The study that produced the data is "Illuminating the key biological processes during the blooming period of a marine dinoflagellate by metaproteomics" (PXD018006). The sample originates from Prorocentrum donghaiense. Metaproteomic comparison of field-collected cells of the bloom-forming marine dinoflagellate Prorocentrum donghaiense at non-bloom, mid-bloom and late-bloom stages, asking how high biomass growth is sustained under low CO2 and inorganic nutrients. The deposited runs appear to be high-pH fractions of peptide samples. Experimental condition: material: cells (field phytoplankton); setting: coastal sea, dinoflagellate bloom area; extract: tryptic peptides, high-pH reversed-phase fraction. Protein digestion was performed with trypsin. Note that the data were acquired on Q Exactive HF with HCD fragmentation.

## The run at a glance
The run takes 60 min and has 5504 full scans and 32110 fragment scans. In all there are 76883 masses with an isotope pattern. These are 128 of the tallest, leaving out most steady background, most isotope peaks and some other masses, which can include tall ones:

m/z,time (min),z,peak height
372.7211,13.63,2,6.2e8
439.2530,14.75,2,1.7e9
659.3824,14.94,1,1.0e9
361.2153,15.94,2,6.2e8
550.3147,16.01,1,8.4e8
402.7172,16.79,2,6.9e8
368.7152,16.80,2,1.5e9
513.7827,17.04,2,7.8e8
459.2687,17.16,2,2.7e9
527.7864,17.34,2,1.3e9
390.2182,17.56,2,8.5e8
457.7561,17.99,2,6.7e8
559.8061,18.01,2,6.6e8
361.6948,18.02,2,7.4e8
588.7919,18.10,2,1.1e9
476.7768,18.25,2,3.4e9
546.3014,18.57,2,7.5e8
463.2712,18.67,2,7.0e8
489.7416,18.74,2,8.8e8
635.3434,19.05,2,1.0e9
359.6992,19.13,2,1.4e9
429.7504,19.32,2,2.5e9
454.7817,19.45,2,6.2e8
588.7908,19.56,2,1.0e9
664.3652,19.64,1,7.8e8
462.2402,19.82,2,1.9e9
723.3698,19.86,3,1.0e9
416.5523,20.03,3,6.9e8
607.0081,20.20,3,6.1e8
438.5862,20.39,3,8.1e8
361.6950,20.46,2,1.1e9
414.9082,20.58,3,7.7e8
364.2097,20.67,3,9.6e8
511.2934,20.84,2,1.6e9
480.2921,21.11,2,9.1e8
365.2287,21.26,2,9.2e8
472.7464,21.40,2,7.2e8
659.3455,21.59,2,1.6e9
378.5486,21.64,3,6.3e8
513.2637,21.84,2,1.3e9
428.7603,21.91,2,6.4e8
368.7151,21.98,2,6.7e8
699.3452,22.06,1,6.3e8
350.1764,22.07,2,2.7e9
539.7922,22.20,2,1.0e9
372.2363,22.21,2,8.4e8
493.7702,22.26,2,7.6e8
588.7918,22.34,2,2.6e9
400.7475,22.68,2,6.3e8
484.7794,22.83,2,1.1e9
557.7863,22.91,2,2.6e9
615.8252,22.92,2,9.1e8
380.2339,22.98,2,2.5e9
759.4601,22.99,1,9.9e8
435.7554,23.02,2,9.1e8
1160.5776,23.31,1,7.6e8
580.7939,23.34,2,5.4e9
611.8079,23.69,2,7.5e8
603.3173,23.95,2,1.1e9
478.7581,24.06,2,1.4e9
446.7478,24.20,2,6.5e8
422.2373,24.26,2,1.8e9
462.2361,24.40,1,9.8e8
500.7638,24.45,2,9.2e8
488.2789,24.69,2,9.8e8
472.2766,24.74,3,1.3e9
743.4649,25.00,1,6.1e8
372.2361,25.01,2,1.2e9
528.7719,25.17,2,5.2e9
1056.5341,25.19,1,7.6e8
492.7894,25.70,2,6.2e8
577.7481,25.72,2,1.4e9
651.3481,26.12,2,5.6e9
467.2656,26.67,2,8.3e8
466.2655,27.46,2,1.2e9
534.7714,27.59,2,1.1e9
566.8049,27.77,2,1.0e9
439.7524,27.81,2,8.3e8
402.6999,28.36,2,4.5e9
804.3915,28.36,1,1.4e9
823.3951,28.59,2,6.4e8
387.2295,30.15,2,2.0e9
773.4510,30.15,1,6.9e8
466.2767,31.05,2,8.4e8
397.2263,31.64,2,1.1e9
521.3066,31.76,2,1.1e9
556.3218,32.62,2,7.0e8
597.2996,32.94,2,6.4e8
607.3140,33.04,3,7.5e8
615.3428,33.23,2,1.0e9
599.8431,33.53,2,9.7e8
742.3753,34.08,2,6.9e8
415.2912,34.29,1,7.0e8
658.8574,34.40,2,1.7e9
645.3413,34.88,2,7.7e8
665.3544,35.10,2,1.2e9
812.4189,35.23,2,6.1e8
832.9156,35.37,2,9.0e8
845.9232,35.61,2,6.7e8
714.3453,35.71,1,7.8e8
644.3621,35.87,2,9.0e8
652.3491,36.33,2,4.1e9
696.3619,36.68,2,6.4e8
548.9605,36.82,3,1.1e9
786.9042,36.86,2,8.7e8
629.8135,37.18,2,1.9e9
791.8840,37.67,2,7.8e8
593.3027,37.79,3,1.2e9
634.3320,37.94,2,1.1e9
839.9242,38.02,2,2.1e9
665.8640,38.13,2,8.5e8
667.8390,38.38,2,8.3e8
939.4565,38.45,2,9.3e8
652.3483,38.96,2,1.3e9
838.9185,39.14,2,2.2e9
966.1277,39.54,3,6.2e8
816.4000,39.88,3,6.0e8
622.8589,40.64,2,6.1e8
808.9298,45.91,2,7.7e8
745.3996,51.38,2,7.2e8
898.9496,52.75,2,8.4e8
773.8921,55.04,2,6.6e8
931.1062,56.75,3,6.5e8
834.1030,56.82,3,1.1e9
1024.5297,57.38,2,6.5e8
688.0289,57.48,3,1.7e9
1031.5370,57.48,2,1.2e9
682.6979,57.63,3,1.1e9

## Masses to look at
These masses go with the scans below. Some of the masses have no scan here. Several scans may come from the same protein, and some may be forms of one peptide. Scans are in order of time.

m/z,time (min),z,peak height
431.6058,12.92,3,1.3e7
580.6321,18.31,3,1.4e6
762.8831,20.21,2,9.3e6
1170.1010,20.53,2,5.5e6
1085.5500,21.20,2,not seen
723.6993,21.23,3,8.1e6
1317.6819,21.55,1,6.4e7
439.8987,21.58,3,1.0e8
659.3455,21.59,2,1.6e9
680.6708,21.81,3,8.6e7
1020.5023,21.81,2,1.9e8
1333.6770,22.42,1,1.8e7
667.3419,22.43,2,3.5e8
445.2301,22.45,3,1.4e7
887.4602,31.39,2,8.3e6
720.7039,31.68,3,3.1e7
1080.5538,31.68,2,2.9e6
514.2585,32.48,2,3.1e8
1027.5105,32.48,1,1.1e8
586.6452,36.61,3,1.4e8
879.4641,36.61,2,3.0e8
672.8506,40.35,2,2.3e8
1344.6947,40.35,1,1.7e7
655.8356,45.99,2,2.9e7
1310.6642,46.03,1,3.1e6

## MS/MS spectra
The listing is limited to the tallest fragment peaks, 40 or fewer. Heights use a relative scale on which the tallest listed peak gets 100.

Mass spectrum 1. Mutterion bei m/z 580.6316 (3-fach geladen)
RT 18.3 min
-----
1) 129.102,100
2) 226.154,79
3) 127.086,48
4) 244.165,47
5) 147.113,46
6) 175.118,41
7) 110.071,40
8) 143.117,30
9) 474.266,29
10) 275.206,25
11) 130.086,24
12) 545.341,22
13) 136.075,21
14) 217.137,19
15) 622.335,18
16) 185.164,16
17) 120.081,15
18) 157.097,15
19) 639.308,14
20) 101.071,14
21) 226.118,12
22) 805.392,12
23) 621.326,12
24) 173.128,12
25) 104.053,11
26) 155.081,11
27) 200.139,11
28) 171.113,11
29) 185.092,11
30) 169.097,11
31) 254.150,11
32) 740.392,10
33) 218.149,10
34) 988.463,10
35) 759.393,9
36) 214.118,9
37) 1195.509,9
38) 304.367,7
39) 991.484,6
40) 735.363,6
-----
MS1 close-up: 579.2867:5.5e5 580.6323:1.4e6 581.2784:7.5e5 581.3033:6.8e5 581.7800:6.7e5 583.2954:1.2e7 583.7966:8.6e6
Proposed peptides:
1. SPGPAASAPSGDSIGAAAKK (0.85)
Protein: Peridinin-chlorophyll a-binding protein (PCP, A0A2U8YM09, Prorocentrum donghaiense)
Peak identities: 129.102 [y1-H2O]; 130.086 [y1-NH3]; 147.113 [y1]; 157.097 [a2]; 185.092 [b2]; 214.118 [a3]; 226.118 [internal GPA]; 275.206 [y2]; 545.341 [y6]; 621.326 [y14-H2O++]; 639.308 [b8]

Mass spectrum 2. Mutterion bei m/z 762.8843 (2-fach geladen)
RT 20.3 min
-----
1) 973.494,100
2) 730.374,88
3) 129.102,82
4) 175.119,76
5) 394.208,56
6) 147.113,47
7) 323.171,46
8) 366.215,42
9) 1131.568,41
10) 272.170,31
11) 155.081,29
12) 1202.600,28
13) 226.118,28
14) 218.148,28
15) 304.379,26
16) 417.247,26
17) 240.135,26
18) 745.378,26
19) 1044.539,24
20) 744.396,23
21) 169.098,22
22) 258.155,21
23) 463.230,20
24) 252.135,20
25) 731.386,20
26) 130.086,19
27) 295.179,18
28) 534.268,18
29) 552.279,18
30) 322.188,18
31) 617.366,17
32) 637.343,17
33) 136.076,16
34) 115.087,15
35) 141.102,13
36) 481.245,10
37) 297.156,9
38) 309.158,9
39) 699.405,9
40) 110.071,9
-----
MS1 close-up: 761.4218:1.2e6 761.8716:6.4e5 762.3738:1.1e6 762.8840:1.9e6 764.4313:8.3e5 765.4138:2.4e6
Proposed peptides:
1. PGPAASAPSGDSIGAAAK (0.99)
Protein: Peridinin-chlorophyll a-binding protein (PCP, A0A2U8YM09, Prorocentrum donghaiense)
Peak identities: 129.102 [y1-H2O]; 130.086 [y1-NH3]; 141.102 [internal PA-CO]; 147.113 [y1]; 155.081 [b2]; 169.098 [internal PA]; 218.148 [y2]; 226.118 [internal GPA]; 240.135 [internal PAA]; 252.135 [b3]; 295.179 [a4]; 297.156 [internal GPAA]; 323.171 [b4]; 366.215 [a5]; 394.208 [b5]; 417.247 [y5]; 463.230 [b6-H2O]; 481.245 [b6]; 534.268 [b7-H2O]; 552.279 [b7]; 617.366 [y7]; 973.494 [y11]; 1044.539 [y12]; 1131.568 [y13]; 1202.600 [y14]

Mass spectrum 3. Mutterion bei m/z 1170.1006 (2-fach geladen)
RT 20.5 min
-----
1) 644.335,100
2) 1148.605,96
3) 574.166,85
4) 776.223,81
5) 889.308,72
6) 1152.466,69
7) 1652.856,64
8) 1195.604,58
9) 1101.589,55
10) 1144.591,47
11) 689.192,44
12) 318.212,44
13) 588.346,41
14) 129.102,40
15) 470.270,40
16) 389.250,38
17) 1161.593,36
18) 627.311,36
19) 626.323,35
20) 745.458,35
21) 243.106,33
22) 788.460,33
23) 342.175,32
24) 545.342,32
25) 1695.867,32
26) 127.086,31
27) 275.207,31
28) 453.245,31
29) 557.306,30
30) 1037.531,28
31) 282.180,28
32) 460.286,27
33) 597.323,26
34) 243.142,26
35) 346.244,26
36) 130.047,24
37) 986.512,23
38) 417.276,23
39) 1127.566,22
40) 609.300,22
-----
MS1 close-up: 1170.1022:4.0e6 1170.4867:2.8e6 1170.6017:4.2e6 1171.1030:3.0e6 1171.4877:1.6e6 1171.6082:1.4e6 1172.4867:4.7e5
Proposed peptides:
1. KNQVSSPGPAASAPSGDSIGAAAK(carb)K (0.40)
Protein: Peridinin-chlorophyll a-binding protein (PCP, A0A2U8YM09, Prorocentrum donghaiense), if the peptide is right
Peak identities: 129.102 [y1-H2O]; 243.106 [internal NQ]; 243.142 [b2]; 318.212 [y2]; 342.175 [internal NQV]; 389.250 [y3]; 453.245 [b4-NH3]; 460.286 [y4]; 470.270 [b4]; 557.306 [b5]; 588.346 [y6]; 626.323 [b6-H2O]; 627.311 [b6-NH3]; 644.335 [b6]; 788.460 [y8]; 1037.531 [b11]; 1127.566 [y12-NH3]; 1144.591 [y12]; 1161.593 [parent-NH3++]; 1195.604 [b13]; 1695.867 [y19]

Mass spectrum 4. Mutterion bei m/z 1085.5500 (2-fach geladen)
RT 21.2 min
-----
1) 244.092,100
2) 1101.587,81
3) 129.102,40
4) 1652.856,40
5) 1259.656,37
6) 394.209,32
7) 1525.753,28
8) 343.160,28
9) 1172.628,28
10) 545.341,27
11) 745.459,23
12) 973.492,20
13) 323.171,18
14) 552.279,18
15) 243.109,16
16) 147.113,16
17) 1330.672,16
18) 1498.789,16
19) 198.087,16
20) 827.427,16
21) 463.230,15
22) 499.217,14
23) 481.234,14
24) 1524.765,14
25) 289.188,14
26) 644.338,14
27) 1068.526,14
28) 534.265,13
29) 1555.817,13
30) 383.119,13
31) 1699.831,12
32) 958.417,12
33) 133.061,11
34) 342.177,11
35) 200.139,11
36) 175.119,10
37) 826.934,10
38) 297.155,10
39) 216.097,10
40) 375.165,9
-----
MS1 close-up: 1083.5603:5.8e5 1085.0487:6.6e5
Proposed peptides:
1. NQVSSPGPAASAPSGDSIGAAAKK isolated at M+2 (0.50)
2. N(deam)QVSSPGPAASAPSGDSIGAAAKK isolated at M+1 (0.35)
3. NQ(deam)VSSPGPAASAPSGDSIGAAAKK isolated at M+1 (0.10)
Protein: Peridinin-chlorophyll a-binding protein (PCP, A0A2U8YM09, Prorocentrum donghaiense)
Peak identities for the first candidate: 129.102 [y1-H2O]; 147.113 [y1]; 200.139 [internal AK]; 243.109 [b2]; 297.155 [internal GPAA]; 323.171 [internal PGPA]; 342.177 [b3]; 343.160 [internal SAPS]; 394.209 [internal PGPAA]; 499.217 [b5-NH3]; 545.341 [y6]; 745.459 [y8]; 826.934 [y19++]; 1101.587 [y12]; 1172.628 [y13]; 1259.656 [y14]; 1498.789 [y17]; 1555.817 [y18]; 1652.856 [y19]

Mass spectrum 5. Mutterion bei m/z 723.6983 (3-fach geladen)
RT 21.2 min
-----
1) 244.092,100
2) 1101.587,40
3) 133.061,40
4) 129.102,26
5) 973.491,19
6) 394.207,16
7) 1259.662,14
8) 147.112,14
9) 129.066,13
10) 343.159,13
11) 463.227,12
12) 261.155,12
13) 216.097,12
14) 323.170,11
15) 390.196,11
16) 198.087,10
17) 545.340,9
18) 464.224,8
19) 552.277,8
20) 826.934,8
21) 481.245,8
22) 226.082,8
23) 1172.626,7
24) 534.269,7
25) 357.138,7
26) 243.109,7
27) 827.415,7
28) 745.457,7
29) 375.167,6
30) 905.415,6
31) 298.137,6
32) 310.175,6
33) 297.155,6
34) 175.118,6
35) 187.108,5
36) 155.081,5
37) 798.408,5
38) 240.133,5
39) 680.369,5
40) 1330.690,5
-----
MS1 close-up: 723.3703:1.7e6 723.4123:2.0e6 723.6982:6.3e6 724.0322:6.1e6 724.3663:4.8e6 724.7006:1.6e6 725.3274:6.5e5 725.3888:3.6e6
Proposed peptides:
1. N(deam)QVSSPGPAASAPSGDSIGAAAKK (0.65)
2. NQ(deam)VSSPGPAASAPSGDSIGAAAKK (0.20)
Protein: Peridinin-chlorophyll a-binding protein (PCP, A0A2U8YM09, Prorocentrum donghaiense)
Peak identities for the first candidate: 129.066 [internal GA]; 129.102 [y1-H2O]; 147.112 [y1]; 155.081 [internal PG]; 187.108 [internal VS]; 216.097 [a2]; 226.082 [b2-H2O]; 240.133 [internal PAA]; 244.092 [b2]; 297.155 [internal GPAA]; 323.170 [internal PGPA]; 343.159 [b3]; 357.138 [internal PSGD]; 394.207 [internal PGPAA]; 545.340 [y6]; 745.457 [y8]; 826.934 [y19++]; 1101.587 [y12]; 1172.626 [y13]; 1259.662 [y14]; 1330.690 [y15]

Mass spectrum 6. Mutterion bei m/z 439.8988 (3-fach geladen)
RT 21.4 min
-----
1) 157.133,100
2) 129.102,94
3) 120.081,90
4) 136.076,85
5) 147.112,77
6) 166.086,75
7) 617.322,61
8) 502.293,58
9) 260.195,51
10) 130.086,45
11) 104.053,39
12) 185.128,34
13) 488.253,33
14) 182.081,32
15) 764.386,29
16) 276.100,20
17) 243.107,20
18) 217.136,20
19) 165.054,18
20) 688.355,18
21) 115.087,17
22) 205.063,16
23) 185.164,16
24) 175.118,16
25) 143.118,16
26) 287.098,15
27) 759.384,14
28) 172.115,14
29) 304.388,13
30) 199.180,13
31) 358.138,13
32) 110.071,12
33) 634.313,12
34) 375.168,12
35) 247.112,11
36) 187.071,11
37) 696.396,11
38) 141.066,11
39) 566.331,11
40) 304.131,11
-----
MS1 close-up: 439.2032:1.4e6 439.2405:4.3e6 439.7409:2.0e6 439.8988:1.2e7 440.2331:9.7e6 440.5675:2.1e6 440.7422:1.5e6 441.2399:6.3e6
Proposed peptides:
1. AIVM(ox)GAAADGNALK (0.99)
Protein: Peridinin-chlorophyll a-binding protein (PCP, A0A2U8YM09, Prorocentrum donghaiense)
Peak identities: 104.053 [immonium M]; 129.102 [y1-H2O]; 130.086 [y1-NH3]; 147.112 [y1]; 157.133 [a2]; 185.128 [b2]; 187.071 [internal AD]; 205.063 [internal M(ox)G]; 243.107 [internal GNA]; 247.112 [internal VM(ox)]; 260.195 [y2]; 276.100 [internal M(ox)GA]; 287.098 [internal DGN]; 304.131 [internal VM(ox)G]; 375.168 [internal VM(ox)GA]; 488.253 [b5]; 502.293 [y5]; 566.331 [b7-CH4SO]; 617.322 [y6]; 688.355 [y7]; 759.384 [y8]

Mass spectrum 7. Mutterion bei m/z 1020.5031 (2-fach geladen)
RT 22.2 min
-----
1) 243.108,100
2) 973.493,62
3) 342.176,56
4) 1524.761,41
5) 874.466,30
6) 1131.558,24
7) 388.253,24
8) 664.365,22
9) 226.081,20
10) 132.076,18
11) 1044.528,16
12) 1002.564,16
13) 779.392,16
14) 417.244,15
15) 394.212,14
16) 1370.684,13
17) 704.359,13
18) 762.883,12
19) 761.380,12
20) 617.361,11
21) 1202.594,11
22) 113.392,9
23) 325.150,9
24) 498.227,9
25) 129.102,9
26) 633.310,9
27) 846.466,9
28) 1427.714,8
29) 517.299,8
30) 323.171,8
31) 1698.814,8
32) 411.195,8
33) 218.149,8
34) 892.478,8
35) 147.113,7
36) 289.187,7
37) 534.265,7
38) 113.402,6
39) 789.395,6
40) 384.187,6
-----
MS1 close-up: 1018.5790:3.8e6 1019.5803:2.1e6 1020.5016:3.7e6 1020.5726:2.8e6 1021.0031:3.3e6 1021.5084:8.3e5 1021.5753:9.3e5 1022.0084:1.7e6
Against scan 2, the neutral mass is about 515.24 Da heavier. Shared peaks include scan 2's y1, y2, y5, y7, y11, y12, y13 and y14.
Proposed peptides:
1. NQVSSPGPAASAPSGDSIGAAAK (0.99)
Protein: Peridinin-chlorophyll a-binding protein (PCP, A0A2U8YM09, Prorocentrum donghaiense)
Peak identities: 129.102 [y1-H2O]; 147.113 [y1]; 218.149 [y2]; 226.081 [b2-NH3]; 243.108 [b2]; 289.187 [y3]; 323.171 [internal PGPA]; 325.150 [b3-NH3]; 342.176 [b3]; 411.195 [b4-H2O]; 417.244 [y5]; 498.227 [b5-H2O]; 617.361 [y7]; 762.883 [y18++]; 973.493 [y11]; 1044.528 [y12]; 1131.558 [y13]; 1202.594 [y14]; 1370.684 [y16]; 1427.714 [y17]; 1524.761 [y18]; 1698.814 [y20]

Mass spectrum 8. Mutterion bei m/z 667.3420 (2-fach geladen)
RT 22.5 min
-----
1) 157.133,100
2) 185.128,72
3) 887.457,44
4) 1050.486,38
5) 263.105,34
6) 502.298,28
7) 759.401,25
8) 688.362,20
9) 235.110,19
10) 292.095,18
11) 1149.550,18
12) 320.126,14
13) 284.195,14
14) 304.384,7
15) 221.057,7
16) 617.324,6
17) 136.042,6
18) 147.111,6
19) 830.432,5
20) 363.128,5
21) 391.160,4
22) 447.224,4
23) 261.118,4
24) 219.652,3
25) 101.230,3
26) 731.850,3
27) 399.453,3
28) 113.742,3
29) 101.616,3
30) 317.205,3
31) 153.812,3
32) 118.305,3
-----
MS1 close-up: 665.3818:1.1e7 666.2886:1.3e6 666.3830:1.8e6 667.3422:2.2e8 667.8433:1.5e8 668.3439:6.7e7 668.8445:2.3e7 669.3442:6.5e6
Against scan 6, this peptide measures about 15.99 Da heavier. The peaks in common include that scan's b2, y1, y5, y6, y7 and y8.
Proposed peptides:
1. AIVM(diox)GAAADGNALK (0.90)
Protein: Peridinin-chlorophyll a-binding protein (PCP, A0A2U8YM09, Prorocentrum donghaiense)
Peak identities: 147.111 [y1]; 157.133 [a2]; 185.128 [b2]; 221.057 [internal M(diox)G]; 235.110 [internal VM(diox)-CO]; 263.105 [internal VM(diox)]; 284.195 [b3]; 292.095 [internal M(diox)GA]; 320.126 [internal VM(diox)G]; 447.224 [b4]; 502.298 [y5]; 617.324 [y6]; 688.362 [y7]; 759.401 [y8]; 830.432 [y9]; 887.457 [y10]; 1050.486 [y11]; 1149.550 [y12]

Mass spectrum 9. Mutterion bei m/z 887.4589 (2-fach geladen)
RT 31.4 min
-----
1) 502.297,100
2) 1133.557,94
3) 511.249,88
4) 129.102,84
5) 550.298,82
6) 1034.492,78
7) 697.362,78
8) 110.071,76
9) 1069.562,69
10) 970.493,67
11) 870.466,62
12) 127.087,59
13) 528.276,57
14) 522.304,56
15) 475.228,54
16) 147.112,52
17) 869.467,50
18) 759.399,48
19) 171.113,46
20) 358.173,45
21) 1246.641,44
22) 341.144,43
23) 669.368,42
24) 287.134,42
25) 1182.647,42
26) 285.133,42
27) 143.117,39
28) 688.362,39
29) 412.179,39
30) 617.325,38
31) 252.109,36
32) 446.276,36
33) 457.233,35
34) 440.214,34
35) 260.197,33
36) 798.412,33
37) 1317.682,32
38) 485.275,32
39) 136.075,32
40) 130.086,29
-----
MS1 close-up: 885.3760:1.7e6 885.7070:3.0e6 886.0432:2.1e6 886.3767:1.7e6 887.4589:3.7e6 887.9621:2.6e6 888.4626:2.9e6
Against scan 6, this peptide measures about 456.23 Da heavier. Shared peaks include that scan's y1, y2, y5, y6, y7 and y8.
Proposed peptides:
1. AVDK(carb)AIVM(ox)GAAADGNALK (0.90)
Protein: Peridinin-chlorophyll a-binding protein (PCP, A0A2U8YM09, Prorocentrum donghaiense)
Peak identities: 129.102 [y1-H2O]; 130.086 [y1-NH3]; 143.117 [a2]; 147.112 [y1]; 171.113 [b2]; 260.197 [y2]; 287.134 [internal DK(carb)]; 358.173 [internal DK(carb)A]; 440.214 [b4-NH3]; 485.275 [y5-NH3]; 502.297 [y5]; 511.249 [b5-NH3]; 528.276 [b5]; 617.325 [y6]; 688.362 [y7]; 759.399 [y8]; 970.493 [y11-CH4SO]; 1034.492 [y11]; 1069.562 [y12-CH4SO]; 1133.557 [y12]; 1182.647 [y13-CH4SO]; 1246.641 [y13]; 1317.682 [y14]

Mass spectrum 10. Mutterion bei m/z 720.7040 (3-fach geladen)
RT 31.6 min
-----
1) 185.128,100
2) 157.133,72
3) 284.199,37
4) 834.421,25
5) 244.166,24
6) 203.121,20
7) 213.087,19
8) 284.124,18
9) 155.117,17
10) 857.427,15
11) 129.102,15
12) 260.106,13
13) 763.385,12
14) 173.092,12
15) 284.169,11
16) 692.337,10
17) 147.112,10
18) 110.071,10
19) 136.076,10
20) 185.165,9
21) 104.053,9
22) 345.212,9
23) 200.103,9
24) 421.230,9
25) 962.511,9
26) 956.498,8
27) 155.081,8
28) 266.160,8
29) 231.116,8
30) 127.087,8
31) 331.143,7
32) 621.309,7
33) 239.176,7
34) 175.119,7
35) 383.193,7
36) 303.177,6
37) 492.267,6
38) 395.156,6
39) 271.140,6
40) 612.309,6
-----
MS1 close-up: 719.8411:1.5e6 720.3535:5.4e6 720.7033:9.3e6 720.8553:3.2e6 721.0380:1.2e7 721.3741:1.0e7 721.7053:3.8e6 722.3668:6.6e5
Proposed peptides: no reliable match

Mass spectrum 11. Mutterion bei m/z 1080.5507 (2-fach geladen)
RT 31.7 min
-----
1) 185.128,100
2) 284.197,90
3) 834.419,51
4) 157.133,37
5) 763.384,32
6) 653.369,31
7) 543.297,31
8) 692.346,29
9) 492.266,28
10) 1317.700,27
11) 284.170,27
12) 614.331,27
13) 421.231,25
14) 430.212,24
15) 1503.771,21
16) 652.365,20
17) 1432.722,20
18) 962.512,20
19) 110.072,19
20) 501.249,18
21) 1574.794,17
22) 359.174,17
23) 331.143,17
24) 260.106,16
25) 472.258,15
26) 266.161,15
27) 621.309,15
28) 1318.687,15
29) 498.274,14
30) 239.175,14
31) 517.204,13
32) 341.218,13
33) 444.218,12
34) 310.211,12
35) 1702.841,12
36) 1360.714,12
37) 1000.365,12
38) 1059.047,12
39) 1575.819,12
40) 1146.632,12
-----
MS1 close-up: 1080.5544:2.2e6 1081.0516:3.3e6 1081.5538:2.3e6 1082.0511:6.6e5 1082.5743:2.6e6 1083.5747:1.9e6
Proposed peptides: no reliable match

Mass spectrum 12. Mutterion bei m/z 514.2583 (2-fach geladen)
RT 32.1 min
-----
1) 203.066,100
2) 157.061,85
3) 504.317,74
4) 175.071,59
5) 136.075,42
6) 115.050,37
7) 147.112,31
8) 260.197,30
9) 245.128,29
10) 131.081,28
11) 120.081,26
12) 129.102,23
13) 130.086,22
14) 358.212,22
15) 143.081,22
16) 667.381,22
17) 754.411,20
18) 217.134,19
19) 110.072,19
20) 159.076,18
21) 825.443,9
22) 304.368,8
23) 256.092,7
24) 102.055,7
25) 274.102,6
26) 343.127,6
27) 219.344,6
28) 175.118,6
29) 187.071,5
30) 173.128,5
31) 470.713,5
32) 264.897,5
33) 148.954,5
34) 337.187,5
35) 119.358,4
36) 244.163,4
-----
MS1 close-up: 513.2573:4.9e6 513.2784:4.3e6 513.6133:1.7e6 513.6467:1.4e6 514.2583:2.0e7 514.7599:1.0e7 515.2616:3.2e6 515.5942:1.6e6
Proposed peptides:
1. SDASYPFLK (0.99)
Protein: Peridinin-chlorophyll a-binding protein (PCP, A0A2U8YM09, Prorocentrum donghaiense)
Peak identities: 120.081 [immonium F]; 129.102 [y1-H2O]; 130.086 [y1-NH3]; 131.081 [internal AS-CO]; 136.075 [immonium Y]; 147.112 [y1]; 159.076 [internal AS]; 175.071 [a2]; 187.071 [internal DA]; 203.066 [b2]; 217.134 [internal PF-CO]; 245.128 [internal PF]; 256.092 [b3-H2O]; 260.197 [y2]; 274.102 [b3]; 343.127 [b4-H2O]; 358.212 [internal PFL]; 504.317 [y4]; 667.381 [y5]; 754.411 [y6]; 825.443 [y7]

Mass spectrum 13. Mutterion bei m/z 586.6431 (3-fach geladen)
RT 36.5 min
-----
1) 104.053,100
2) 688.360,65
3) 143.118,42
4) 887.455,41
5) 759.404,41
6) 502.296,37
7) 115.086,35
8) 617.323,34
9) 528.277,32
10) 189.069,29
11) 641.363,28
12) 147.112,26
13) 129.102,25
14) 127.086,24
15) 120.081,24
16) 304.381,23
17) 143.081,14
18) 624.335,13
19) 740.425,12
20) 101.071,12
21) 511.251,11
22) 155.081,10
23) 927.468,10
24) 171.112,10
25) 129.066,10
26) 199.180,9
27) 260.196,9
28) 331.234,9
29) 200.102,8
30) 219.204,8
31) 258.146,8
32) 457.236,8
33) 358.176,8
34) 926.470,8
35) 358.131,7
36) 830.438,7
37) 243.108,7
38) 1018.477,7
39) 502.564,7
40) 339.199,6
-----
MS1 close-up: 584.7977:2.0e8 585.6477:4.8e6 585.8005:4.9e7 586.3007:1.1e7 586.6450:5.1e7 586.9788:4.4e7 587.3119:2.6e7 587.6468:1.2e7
Against scan 9, this peptide measures about 16.00 Da lighter. Recurring here: scan 9's b2, b5, y1, y2, y5, y6, y7 and y8.
Proposed peptides:
1. AVDK(carb)AIVMGAAADGNALK (0.80)
2. (carb)-AVDKAIVMGAAADGNALK (0.05)
Protein: Peridinin-chlorophyll a-binding protein (PCP, A0A2U8YM09, Prorocentrum donghaiense)
Peak identities for the first candidate: 101.071 [internal GA-CO]; 104.053 [immonium M]; 115.086 [internal AA-CO]; 129.066 [internal GA]; 129.102 [y1-H2O]; 143.081 [internal AA]; 143.118 [a2]; 147.112 [y1]; 171.112 [b2]; 189.069 [internal MG]; 200.102 [internal GAA]; 243.108 [internal GNA]; 258.146 [a3]; 260.196 [y2]; 331.234 [y3]; 457.236 [b4]; 502.296 [y5]; 511.251 [b5-NH3]; 528.277 [b5]; 617.323 [y6]; 624.335 [b6-NH3]; 641.363 [b6]; 688.360 [y7]; 740.425 [b7]; 759.404 [y8]; 830.438 [y9]; 887.455 [y10]

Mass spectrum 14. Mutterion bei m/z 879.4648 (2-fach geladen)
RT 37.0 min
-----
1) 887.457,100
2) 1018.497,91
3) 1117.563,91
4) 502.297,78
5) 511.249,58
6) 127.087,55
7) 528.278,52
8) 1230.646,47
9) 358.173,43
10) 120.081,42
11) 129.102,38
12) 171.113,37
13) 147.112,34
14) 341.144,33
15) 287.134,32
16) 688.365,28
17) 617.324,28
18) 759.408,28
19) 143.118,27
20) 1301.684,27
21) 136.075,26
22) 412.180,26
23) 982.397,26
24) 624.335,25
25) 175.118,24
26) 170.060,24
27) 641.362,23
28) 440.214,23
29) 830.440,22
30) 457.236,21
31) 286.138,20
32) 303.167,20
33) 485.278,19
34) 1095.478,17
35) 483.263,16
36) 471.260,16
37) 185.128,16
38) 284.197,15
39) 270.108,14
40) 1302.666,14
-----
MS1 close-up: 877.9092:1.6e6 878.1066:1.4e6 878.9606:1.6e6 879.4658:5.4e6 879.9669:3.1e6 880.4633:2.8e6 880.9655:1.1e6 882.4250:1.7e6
Relative to scan 9, the neutral mass is about 15.99 Da lighter. Shared peaks include that scan's b2, b5, y1, y5, y6 and y7. Moved by the same mass: that scan's y11 to 1018.497, y12 to 1117.563, y13 to 1230.646, y14 to 1301.684.
Proposed peptides:
1. AVDK(carb)AIVMGAAADGNALK (0.90)
Protein: Peridinin-chlorophyll a-binding protein (PCP, A0A2U8YM09, Prorocentrum donghaiense)
Peak identities: 129.102 [y1-H2O]; 143.118 [a2]; 147.112 [y1]; 171.113 [b2]; 185.128 [internal AI]; 284.197 [internal AIV]; 286.138 [b3]; 287.134 [internal DK(carb)]; 358.173 [internal DK(carb)A]; 440.214 [b4-NH3]; 457.236 [b4]; 502.297 [y5]; 511.249 [b5-NH3]; 528.278 [b5]; 617.324 [y6]; 624.335 [b6-NH3]; 641.362 [b6]; 688.365 [y7]; 830.440 [y9]; 887.457 [y10]; 1018.497 [y11]; 1117.563 [y12]; 1230.646 [y13]; 1301.684 [y14]

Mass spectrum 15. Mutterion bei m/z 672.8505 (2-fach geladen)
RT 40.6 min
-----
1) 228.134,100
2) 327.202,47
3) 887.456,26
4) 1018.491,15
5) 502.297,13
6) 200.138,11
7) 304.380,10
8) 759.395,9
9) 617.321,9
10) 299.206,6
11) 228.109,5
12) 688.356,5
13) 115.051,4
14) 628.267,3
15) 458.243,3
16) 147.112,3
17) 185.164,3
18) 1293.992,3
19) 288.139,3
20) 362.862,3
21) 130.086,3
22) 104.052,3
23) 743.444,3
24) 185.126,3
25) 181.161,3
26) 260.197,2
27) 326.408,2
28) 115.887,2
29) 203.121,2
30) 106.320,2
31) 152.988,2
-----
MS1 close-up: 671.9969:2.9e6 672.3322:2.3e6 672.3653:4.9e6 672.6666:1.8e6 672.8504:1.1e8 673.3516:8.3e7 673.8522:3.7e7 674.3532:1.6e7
Relative to scan 14, this peptide measures about 413.23 Da lighter. Recurring here: that scan's y1, y5, y6, y7, y10 and y11. Moved by the same mass: scan 14's b5 to 115.051 (b1 here), b6 to 228.134 (b2 here).
Proposed peptides:
1. (carb)-AIVMGAAADGNALK (0.90)
Protein: Peridinin-chlorophyll a-binding protein (PCP, A0A2U8YM09, Prorocentrum donghaiense)
Peak identities: 104.052 [immonium M]; 115.051 [b1]; 130.086 [y1-NH3]; 147.112 [y1]; 185.126 [internal AL]; 200.138 [a2]; 228.134 [b2]; 260.197 [y2]; 288.139 [internal VMG]; 299.206 [a3]; 327.202 [b3]; 458.243 [b4]; 502.297 [y5]; 617.321 [y6]; 688.356 [y7]; 759.395 [y8]; 887.456 [y10]; 1018.491 [y11]

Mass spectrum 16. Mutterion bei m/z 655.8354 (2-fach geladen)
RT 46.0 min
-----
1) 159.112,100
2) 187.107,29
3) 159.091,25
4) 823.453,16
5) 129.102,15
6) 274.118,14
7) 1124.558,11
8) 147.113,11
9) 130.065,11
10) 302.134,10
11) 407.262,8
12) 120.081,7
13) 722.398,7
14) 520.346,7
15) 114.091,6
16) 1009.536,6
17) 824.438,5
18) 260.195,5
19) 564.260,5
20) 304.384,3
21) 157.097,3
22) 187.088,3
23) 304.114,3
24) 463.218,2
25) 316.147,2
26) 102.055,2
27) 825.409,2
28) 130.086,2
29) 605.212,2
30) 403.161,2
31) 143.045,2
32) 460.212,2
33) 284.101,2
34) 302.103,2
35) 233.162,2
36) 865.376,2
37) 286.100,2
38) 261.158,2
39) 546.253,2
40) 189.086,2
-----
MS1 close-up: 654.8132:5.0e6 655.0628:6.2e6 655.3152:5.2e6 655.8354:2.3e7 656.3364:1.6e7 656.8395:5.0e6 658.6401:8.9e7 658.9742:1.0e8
Proposed peptides:
1. SVDWTSDIFIK (0.99)
Protein: Peridinin-chlorophyll a-binding protein (PCP, A0A2U8YM09, Prorocentrum donghaiense)
Peak identities: 120.081 [immonium F]; 129.102 [y1-H2O]; 130.086 [y1-NH3]; 147.113 [y1]; 159.091 [immonium W]; 159.112 [a2]; 187.107 [b2]; 189.086 [internal TS]; 233.162 [internal IF-CO]; 260.195 [y2]; 261.158 [internal IF]; 286.100 [internal TSD-H2O]; 302.134 [b3]; 304.114 [internal TSD]; 316.147 [internal SDI]; 403.161 [internal DWT]; 407.262 [y3]; 463.218 [internal SDIF]; 520.346 [y4]; 722.398 [y6]; 823.453 [y7]; 1009.536 [y8]; 1124.558 [y9]

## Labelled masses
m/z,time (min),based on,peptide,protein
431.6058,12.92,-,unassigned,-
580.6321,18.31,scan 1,SPGPAASAPSGDSIGAAAKK,PCP
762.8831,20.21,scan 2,PGPAASAPSGDSIGAAAK,PCP
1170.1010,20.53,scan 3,KNQVSSPGPAASAPSGDSIGAAAK(carb)K (only a guess),"PCP, if the peptide is right"
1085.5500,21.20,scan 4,NQVSSPGPAASAPSGDSIGAAAKK isolated at M+2 (uncertain),PCP
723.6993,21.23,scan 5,N(deam)QVSSPGPAASAPSGDSIGAAAKK (site uncertain),PCP
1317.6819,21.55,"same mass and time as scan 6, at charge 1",AIVM(ox)GAAADGNALK,PCP
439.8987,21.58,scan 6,AIVM(ox)GAAADGNALK,PCP
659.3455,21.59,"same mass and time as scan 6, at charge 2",AIVM(ox)GAAADGNALK,PCP
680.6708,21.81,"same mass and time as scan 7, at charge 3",NQVSSPGPAASAPSGDSIGAAAK,PCP
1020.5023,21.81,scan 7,NQVSSPGPAASAPSGDSIGAAAK,PCP
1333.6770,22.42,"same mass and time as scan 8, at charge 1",AIVM(diox)GAAADGNALK,PCP
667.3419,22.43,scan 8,AIVM(diox)GAAADGNALK,PCP
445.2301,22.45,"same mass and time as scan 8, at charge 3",AIVM(diox)GAAADGNALK,PCP
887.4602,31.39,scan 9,AVDK(carb)AIVM(ox)GAAADGNALK,PCP
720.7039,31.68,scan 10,unassigned,-
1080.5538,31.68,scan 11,unassigned,-
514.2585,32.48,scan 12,SDASYPFLK,PCP
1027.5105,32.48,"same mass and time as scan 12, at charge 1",SDASYPFLK,PCP
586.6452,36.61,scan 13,AVDK(carb)AIVMGAAADGNALK (site uncertain),PCP
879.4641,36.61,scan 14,AVDK(carb)AIVMGAAADGNALK,PCP
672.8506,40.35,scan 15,(carb)-AIVMGAAADGNALK,PCP
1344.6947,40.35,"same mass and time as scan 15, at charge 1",(carb)-AIVMGAAADGNALK,PCP
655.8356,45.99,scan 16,SVDWTSDIFIK,PCP
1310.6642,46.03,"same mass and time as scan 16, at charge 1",SVDWTSDIFIK,PCP

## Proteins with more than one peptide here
- Scans 1, 2, 4, 5, 6, 7, 8, 9, 12, 13, 14, 15 and 16: 8 peptides of Peridinin-chlorophyll a-binding protein (PCP, A0A2U8YM09, Prorocentrum donghaiense). These scans cover residues 202-225, 227-246 and 259-276 of its 365 residues. Scan 3 may belong here too.